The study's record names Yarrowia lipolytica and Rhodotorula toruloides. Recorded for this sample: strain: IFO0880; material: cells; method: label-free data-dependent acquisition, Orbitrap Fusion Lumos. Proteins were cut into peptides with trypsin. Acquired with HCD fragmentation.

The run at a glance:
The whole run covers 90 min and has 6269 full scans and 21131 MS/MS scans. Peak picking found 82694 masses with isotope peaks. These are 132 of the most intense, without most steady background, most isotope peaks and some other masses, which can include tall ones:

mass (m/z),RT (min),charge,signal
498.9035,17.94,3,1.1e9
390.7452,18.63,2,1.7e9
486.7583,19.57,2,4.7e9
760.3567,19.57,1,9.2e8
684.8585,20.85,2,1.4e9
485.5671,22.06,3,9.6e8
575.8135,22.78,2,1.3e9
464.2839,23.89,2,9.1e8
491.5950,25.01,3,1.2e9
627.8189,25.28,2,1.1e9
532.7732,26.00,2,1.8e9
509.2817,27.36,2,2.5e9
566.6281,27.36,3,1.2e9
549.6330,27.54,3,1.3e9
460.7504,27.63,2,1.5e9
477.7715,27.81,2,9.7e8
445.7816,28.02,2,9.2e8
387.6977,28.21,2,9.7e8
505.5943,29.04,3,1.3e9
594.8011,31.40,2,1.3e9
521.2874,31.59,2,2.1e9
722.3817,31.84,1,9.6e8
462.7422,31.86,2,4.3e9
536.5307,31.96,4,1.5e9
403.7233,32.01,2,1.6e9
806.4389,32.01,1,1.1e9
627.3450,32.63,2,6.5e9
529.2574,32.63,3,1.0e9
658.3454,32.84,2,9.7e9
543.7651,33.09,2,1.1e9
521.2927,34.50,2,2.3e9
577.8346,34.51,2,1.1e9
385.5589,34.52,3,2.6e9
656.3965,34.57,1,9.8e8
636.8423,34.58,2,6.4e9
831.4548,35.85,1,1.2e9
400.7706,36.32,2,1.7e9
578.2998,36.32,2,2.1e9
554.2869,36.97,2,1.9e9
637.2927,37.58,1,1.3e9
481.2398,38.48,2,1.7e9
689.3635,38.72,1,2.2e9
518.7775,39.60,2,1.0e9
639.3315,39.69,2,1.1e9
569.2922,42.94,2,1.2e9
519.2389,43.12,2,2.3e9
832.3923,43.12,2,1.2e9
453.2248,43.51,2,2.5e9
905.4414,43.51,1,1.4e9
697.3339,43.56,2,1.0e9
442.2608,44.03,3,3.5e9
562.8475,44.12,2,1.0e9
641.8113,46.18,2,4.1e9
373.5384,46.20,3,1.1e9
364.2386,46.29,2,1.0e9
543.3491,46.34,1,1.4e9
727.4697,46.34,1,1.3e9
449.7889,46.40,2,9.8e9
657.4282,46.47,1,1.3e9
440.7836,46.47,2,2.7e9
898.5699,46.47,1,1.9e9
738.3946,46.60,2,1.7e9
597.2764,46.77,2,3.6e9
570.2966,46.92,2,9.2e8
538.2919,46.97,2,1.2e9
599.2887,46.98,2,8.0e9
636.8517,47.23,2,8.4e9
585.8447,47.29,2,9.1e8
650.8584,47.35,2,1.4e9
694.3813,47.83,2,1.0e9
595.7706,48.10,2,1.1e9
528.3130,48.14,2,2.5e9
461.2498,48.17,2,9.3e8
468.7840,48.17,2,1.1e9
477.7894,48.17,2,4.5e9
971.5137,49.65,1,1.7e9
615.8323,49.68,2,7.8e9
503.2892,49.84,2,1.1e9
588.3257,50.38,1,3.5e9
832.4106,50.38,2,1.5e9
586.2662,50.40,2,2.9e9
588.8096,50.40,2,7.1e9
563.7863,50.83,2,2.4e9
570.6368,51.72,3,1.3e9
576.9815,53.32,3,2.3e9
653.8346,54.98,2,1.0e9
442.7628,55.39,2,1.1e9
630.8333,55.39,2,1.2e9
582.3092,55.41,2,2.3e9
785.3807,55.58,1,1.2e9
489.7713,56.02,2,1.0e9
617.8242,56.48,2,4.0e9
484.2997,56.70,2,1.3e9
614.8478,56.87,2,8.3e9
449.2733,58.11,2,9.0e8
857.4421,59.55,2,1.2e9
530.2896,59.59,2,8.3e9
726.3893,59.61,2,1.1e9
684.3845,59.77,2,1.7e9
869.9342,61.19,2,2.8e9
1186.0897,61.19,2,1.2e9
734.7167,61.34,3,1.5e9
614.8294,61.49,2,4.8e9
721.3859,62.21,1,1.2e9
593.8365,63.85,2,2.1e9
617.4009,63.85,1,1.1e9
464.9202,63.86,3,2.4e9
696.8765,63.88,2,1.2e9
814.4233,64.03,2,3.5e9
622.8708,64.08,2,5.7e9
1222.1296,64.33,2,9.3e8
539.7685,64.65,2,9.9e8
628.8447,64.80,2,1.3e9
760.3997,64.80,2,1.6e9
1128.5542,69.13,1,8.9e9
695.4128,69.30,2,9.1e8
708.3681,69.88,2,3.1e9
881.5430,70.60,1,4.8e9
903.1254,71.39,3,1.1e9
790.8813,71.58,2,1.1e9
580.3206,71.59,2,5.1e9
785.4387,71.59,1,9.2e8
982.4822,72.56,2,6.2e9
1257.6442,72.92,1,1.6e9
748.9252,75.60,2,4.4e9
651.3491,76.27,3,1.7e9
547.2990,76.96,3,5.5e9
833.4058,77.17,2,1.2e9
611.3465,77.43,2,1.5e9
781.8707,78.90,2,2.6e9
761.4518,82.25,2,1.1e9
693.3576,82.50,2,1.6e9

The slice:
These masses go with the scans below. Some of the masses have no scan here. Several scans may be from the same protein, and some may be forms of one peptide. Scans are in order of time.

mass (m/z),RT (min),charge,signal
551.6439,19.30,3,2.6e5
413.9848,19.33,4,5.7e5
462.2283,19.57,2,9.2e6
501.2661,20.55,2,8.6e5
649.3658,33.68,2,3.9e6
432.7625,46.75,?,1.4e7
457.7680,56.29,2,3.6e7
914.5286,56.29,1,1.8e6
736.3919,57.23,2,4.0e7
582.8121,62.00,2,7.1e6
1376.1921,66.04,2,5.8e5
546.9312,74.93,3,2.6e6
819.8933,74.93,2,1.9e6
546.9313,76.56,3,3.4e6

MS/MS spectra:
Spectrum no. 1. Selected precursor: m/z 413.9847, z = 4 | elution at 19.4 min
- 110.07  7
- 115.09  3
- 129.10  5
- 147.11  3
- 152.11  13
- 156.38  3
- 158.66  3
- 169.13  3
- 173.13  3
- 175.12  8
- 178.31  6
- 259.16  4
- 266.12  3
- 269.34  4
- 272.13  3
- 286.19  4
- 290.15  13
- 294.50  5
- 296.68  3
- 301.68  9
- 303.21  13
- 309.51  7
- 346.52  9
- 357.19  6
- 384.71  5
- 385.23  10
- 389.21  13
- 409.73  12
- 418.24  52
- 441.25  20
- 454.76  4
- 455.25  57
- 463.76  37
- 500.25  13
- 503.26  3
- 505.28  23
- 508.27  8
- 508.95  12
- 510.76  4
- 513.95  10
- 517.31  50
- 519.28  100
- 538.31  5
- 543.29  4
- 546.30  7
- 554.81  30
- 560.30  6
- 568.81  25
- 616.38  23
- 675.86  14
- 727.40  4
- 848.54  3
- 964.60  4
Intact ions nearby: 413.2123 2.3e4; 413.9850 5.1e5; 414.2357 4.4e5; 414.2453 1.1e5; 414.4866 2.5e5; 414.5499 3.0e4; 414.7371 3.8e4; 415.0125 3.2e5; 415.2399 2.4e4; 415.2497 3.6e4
Matches:
1) LDRN(deam)GRPVQVVDRK, 95%
Protein: CENP-C homolog (FGENESH: predicted gene_7.229, A0A0K3CGB9)
Fragment ions: y1 at 147.11; y2 at 303.21; y2^2 at 152.11; y3 at 418.24; y4 at 517.31; y4^2 at 259.16; y5 at 616.38; y13^3 at 513.95; b4 at 500.25; b6^2 at 357.19; b8^2 at 455.25; b9^2 at 519.28; b9^3 at 346.52; b10^2 at 568.81; b12^2 at 675.86; y1-H2O at 129.10; y2-NH3 at 286.19; b9-NH3^2 at 510.76; b10-NH3^2 at 560.30; parent-NH3^4 at 409.73; int DR at 272.13

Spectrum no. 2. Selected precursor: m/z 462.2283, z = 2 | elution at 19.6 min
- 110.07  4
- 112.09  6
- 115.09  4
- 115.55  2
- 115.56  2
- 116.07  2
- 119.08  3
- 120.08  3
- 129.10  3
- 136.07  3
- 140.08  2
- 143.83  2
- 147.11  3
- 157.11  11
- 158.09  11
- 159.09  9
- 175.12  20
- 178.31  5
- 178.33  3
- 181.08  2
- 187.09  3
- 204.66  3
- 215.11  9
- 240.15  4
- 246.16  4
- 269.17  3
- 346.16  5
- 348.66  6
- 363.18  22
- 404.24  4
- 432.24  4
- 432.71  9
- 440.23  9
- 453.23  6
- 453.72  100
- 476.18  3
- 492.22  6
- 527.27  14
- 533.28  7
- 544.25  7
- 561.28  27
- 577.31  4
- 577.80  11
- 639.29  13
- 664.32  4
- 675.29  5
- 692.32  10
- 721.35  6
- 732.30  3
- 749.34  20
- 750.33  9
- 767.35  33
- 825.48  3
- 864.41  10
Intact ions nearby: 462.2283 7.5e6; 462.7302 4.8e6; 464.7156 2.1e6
Matches:
1) RQFEMGR, 99%
Protein: 40S ribosomal protein S8 (RHTO0S_10e04632g, A0A061BDN5)
Fragment ions: y1 at 175.12; y3 at 363.18; y4 at 492.22; y5 at 639.29; y6 at 767.35; b3 at 432.24; b4 at 561.28; b5 at 692.32; b6 at 749.34; y1-H2O at 157.11; y1-NH3 at 158.09; y2-NH3 at 215.11; y3-NH3 at 346.16; y6-NH3 at 750.33; b4-NH3 at 544.25; b5-NH3 at 675.29; b6-NH3 at 732.30; a3 at 404.24; a4 at 533.28; a5 at 664.32; a6 at 721.35; parent-H2O^2 at 453.23; parent-NH3^2 at 453.72; imm R-NH3 at 112.09; imm F at 120.08

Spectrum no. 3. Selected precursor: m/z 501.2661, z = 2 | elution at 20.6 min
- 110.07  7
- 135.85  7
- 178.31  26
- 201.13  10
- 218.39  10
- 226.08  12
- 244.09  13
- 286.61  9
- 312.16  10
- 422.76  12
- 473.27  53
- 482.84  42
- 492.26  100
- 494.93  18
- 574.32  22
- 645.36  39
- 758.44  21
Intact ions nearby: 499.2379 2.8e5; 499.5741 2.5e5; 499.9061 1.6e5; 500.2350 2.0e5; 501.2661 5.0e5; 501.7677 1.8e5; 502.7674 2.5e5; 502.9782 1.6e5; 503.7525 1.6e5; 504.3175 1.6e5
Matches:
1) QDIATPQTK, 95%
Protein: Chitin synthase (AAT19DRAFT_8441, A0A2T0AH87)
Fragment ions: y4 at 473.27; y5 at 574.32; y6 at 645.36; y7 at 758.44; b2 at 244.09; b2-H2O at 226.08; parent-H2O^2 at 492.26

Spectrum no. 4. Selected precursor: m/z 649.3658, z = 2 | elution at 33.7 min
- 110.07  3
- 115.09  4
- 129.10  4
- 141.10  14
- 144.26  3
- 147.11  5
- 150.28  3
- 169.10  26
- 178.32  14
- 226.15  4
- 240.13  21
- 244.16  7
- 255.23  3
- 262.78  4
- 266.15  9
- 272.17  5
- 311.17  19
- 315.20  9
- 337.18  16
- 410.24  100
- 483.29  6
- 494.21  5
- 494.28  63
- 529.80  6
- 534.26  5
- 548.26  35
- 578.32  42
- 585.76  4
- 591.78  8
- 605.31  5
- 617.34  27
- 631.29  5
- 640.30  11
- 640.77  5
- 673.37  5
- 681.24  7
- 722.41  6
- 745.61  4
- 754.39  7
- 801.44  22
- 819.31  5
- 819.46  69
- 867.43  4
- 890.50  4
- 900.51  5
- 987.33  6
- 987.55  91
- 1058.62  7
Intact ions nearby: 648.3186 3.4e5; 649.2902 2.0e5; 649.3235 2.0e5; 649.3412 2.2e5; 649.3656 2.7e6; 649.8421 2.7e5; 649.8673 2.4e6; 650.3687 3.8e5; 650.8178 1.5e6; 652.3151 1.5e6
Matches: unidentified

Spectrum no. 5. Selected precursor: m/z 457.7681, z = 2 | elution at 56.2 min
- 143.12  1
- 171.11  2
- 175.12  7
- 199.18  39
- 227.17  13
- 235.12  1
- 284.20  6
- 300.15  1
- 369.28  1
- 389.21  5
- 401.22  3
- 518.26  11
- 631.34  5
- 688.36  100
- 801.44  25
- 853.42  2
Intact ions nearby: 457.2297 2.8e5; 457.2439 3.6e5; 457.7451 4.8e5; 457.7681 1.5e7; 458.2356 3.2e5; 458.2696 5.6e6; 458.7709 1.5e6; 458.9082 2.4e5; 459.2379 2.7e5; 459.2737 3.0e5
Matches:
1) ILGLEVDR, 98%
Protein: DNA replication licensing factor MCM5 (AAT19DRAFT_9972, A0A2T0A1G8)
Fragment ions: y1 at 175.12; y3 at 389.21; y4 at 518.26; y5 at 631.34; y6 at 688.36; y7 at 801.44; y7^2 at 401.22; b2 at 227.17; b3 at 284.20; a2 at 199.18; int LG-CO at 143.12; int LG at 171.11; int GLE at 300.15

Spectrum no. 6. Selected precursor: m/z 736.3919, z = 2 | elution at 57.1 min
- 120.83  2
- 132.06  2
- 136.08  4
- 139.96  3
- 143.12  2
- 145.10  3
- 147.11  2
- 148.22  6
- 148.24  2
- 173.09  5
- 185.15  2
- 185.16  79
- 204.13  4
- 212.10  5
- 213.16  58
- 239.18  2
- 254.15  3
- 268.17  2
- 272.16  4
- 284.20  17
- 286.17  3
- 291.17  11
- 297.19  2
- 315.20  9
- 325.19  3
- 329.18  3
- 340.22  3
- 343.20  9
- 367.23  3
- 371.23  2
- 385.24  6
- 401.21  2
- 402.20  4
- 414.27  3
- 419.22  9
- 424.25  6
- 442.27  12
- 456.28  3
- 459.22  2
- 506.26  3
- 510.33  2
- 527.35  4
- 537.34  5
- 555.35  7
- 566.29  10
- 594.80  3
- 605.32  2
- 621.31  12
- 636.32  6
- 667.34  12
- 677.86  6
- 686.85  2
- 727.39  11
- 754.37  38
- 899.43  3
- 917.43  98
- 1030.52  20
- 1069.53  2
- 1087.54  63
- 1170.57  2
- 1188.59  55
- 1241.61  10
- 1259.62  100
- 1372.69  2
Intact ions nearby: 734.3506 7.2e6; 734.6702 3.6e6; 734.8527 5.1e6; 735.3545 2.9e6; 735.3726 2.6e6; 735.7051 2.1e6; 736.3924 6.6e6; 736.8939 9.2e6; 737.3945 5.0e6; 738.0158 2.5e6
Matches:
1) VIATGIYSTFQSGK, 99%
Protein: DNA replication licensing factor MCM5 (AAT19DRAFT_9972, A0A2T0A1G8)
Fragment ions: y1 at 147.11; y2 at 204.13; y3 at 291.17; y4 at 419.22; y5 at 566.29; y6 at 667.34; y7 at 754.37; y8 at 917.43; y8^2 at 459.22; y9 at 1030.52; y10 at 1087.54; y11 at 1188.59; y11^2 at 594.80; y12 at 1259.62; y13^2 at 686.85; b2 at 213.16; b3 at 284.20; b4 at 385.24; b5 at 442.27; b6 at 555.35; y4-H2O at 401.21; y4-NH3 at 402.20; y8-H2O at 899.43; y10-H2O at 1069.53; y11-H2O at 1170.57; y12-H2O at 1241.61; y12-H2O^2 at 621.31; y13-H2O^2 at 677.86; b4-H2O at 367.23; b5-H2O at 424.25; b6-H2O at 537.34; a2 at 185.16; a5 at 414.27; a6 at 527.35; parent-H2O^2 at 727.39; int AT-CO at 145.10; int AT at 173.09; int TGI-H2O at 254.15; int IAT-H2O at 268.17; int TGI at 272.16; int IAT at 286.17; int IATG at 343.20; imm Y at 136.08

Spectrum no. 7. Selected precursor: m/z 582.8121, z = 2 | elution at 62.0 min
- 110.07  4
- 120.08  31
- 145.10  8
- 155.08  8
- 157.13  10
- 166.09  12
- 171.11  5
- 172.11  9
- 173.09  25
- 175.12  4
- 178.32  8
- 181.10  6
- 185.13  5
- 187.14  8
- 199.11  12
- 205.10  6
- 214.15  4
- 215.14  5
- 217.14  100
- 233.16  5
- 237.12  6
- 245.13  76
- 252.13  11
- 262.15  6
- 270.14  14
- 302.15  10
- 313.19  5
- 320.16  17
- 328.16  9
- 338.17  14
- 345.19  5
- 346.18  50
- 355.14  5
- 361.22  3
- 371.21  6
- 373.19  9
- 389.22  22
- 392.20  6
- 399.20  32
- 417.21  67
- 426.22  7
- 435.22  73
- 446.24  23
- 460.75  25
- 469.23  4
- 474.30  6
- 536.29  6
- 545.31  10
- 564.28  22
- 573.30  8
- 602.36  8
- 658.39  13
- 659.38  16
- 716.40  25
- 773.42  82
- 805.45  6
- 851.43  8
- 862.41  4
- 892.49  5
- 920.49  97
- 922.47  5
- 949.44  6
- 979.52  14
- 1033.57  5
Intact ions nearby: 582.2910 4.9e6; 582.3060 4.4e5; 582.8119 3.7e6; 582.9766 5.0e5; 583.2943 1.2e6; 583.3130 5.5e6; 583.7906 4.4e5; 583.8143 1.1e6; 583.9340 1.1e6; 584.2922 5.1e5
Matches:
1) MLFGGGGALVSR, 99%
Protein: BY PROTMAP: gi|472581523|gb|EMS19257.1| glycosyltransferase family 31 protein [Rhodosporidium toruloides NP11] gi|647397024|emb|CDR39791.1| RHTO0S04e09538g1_1 [Rhodosporidium toruloides] (FGENESH: predicted gene_1.388, A0A0K3C773)
Fragment ions: y1 at 175.12; y2 at 262.15; y3 at 361.22; y4 at 474.30; y6 at 602.36; y7 at 659.38; y8 at 716.40; y9 at 773.42; y10 at 920.49; y10^2 at 460.75; y11 at 1033.57; b2 at 245.13; b3 at 392.20; a2 at 217.14; int FG at 205.10; imm F at 120.08
Probable second peptide in the scan: ALSSFLVPSSR [z=2] - b2 at 185.13; y4 at 446.24; y5 at 545.31; y6 at 658.39; y8 at 892.49; y9 at 979.52

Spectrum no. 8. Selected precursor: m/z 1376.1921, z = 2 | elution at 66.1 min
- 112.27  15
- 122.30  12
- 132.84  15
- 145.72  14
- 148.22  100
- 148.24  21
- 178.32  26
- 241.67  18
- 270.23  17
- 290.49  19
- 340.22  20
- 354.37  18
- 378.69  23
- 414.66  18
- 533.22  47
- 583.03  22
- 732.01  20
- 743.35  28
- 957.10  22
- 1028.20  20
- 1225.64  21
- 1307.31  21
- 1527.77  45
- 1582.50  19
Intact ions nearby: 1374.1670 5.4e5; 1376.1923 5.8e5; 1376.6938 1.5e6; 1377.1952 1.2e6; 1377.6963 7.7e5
Matches: unassigned

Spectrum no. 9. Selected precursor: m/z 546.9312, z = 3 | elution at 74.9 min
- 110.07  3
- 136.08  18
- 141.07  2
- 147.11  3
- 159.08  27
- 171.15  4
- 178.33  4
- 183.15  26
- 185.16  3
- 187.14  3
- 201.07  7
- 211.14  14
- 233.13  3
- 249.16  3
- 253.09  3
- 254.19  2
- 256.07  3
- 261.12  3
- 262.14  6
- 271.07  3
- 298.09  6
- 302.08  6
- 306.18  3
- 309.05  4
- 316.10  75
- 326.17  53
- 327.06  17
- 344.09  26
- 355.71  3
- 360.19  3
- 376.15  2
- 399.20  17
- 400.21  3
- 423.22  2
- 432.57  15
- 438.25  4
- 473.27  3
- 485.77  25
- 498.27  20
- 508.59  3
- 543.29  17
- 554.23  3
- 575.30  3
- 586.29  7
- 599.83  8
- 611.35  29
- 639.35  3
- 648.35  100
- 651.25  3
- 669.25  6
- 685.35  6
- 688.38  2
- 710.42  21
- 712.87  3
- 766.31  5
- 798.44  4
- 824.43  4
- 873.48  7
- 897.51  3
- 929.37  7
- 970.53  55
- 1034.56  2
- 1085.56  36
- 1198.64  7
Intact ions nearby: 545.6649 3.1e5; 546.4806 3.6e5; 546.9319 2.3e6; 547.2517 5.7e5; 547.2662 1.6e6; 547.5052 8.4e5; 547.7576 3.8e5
Matches:
1) DC(nem)PLDPYVIVHDK, 99%
Protein: DNA replication licensing factor MCM5 (AAT19DRAFT_9972, A0A2T0A1G8)
Fragment ions: y1 at 147.11; y2 at 262.14; y3 at 399.20; y4 at 498.27; y5 at 611.35; y5^2 at 306.18; y6 at 710.42; y6^2 at 355.71; y7 at 873.48; y8 at 970.53; y8^2 at 485.77; y9 at 1085.56; y9^2 at 543.29; y10 at 1198.64; y10^2 at 599.83; y11^2 at 648.35; y11^3 at 432.57; y12^3 at 508.59; b2 at 344.09; b4 at 554.23; b5 at 669.25; b6 at 766.31; b7 at 929.37; y11-H2O^2 at 639.35; b5-H2O at 651.25; a2 at 316.10; int PL-CO at 183.15; int PL at 211.14; int PY-CO at 233.13; int HD at 253.09; int PY at 261.12; int PLD at 326.17; int PYV at 360.19; int DPY at 376.15; int PLDP at 423.22; int PYVI at 473.27; int PLDPY at 586.29; int PLDPYV at 685.35; imm H at 110.07; imm Y at 136.08

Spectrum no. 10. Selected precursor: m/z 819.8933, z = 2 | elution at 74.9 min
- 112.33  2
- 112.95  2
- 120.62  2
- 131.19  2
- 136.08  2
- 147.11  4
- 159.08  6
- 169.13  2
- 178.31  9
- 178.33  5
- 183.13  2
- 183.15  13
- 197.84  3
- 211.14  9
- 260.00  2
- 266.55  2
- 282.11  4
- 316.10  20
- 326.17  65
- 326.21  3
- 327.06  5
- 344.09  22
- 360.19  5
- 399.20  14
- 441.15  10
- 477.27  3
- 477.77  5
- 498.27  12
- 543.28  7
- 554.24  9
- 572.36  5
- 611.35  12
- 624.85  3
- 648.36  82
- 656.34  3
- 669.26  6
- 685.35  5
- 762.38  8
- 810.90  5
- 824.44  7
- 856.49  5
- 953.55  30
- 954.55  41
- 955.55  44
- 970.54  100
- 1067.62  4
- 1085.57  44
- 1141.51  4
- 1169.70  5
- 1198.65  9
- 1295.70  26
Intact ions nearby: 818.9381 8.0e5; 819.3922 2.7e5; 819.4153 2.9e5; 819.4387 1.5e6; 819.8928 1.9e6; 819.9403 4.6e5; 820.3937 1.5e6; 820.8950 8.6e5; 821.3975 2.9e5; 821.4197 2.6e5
Same neutral mass as scan 9, at another charge and at about the same time. Shared peaks include scan 9's y3, y4, y5, y8, y9, y9^2, y10 and y11^2.
Matches:
1) DC(nem)PLDPYVIVHDK, 99%
Protein: DNA replication licensing factor MCM5 (AAT19DRAFT_9972, A0A2T0A1G8)
Fragment ions: y1 at 147.11; y3 at 399.20; y4 at 498.27; y5 at 611.35; y8 at 970.54; y9 at 1085.57; y9^2 at 543.28; y10 at 1198.65; y11 at 1295.70; y11^2 at 648.36; y12^2 at 762.38; b2 at 344.09; b3 at 441.15; b4 at 554.24; b5 at 669.26; b9 at 1141.51; a2 at 316.10; int PL-CO at 183.15; int PL at 211.14; int PLD at 326.17; imm Y at 136.08

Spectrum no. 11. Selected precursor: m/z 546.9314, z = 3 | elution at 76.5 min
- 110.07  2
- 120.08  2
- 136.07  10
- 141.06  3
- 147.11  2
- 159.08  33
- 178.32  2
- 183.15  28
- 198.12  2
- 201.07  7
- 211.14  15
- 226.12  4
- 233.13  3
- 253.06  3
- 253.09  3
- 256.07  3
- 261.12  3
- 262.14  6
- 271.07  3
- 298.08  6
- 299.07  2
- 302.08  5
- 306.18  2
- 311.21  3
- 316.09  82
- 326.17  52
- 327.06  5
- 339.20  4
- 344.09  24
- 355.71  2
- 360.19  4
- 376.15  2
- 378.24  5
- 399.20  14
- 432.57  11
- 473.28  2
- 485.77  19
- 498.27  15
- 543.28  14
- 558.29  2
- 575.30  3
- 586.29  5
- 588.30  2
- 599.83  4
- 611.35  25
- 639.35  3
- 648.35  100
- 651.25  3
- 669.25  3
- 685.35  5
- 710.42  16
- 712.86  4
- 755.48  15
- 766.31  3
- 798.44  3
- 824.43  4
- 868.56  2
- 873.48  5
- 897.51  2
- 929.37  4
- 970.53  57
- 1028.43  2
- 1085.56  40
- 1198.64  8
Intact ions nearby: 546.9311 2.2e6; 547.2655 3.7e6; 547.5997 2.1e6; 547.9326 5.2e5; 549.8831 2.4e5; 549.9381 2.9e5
The same neutral mass as scan 10, in a different charge state, but 2 min later. Recurring here: scan 10's y3, y4, y5, y8, y9, y9^2, y10 and y11^2.
Matches:
1) DC(nem)PLDPYVIVHDK, 99%
Protein: DNA replication licensing factor MCM5 (AAT19DRAFT_9972, A0A2T0A1G8)
Fragment ions: y1 at 147.11; y2 at 262.14; y3 at 399.20; y4 at 498.27; y5 at 611.35; y5^2 at 306.18; y6 at 710.42; y6^2 at 355.71; y7 at 873.48; y8 at 970.53; y8^2 at 485.77; y9 at 1085.56; y9^2 at 543.28; y10 at 1198.64; y10^2 at 599.83; y11^2 at 648.35; y11^3 at 432.57; b2 at 344.09; b5 at 669.25; b6 at 766.31; b7 at 929.37; b8 at 1028.43; y11-H2O^2 at 639.35; b5-H2O at 651.25; a2 at 316.09; int PL-CO at 183.15; int PL at 211.14; int PY-CO at 233.13; int HD at 253.09; int PY at 261.12; int PLD at 326.17; int PYV at 360.19; int DPY at 376.15; int PYVI at 473.28; int PLDPY at 586.29; int PLDPYV at 685.35; imm H at 110.07; imm Y at 136.07

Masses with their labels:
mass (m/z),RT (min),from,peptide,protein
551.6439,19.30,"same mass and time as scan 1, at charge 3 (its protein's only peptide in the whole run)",LDRN(deam)GRPVQVVDRK,CENP-C homolog (A0A0K3CGB9) (rests on one peptide)
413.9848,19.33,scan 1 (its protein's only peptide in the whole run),LDRN(deam)GRPVQVVDRK,CENP-C homolog (A0A0K3CGB9) (rests on one peptide)
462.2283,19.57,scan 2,RQFEMGR,40S ribosomal protein S8 (A0A061BDN5)
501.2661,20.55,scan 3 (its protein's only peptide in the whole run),QDIATPQTK,Chitin synthase (A0A2T0AH87) (rests on one peptide)
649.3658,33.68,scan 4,unknown,-
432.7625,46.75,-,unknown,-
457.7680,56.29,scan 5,ILGLEVDR,DNA replication licensing factor MCM5 (A0A2T0A1G8)
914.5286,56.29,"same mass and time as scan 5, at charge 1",ILGLEVDR,DNA replication licensing factor MCM5 (A0A2T0A1G8)
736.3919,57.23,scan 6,VIATGIYSTFQSGK,DNA replication licensing factor MCM5 (A0A2T0A1G8)
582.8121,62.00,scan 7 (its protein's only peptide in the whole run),MLFGGGGALVSR,BY PROTMAP: gi|472581523|gb|EMS19257.1| glycosyltransferase family 31 protein [Rhodosporidium toruloides NP11] gi|647397024|emb|CDR39791.1| RHTO0S04e09538g1_1 [Rhodosporidium toruloides] (A0A0K3C773) (rests on one peptide)
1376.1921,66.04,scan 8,unknown,-
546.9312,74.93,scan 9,DC(nem)PLDPYVIVHDK,DNA replication licensing factor MCM5 (A0A2T0A1G8)
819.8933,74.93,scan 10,DC(nem)PLDPYVIVHDK,DNA replication licensing factor MCM5 (A0A2T0A1G8)
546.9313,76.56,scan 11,DC(nem)PLDPYVIVHDK,DNA replication licensing factor MCM5 (A0A2T0A1G8)

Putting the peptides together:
- Scans 5, 6, 9, 10 and 11: 3 peptides of DNA replication licensing factor MCM5 (AAT19DRAFT_9972, A0A2T0A1G8). These scans cover residues 217-229, 274-287 and 303-310 of its 742 residues.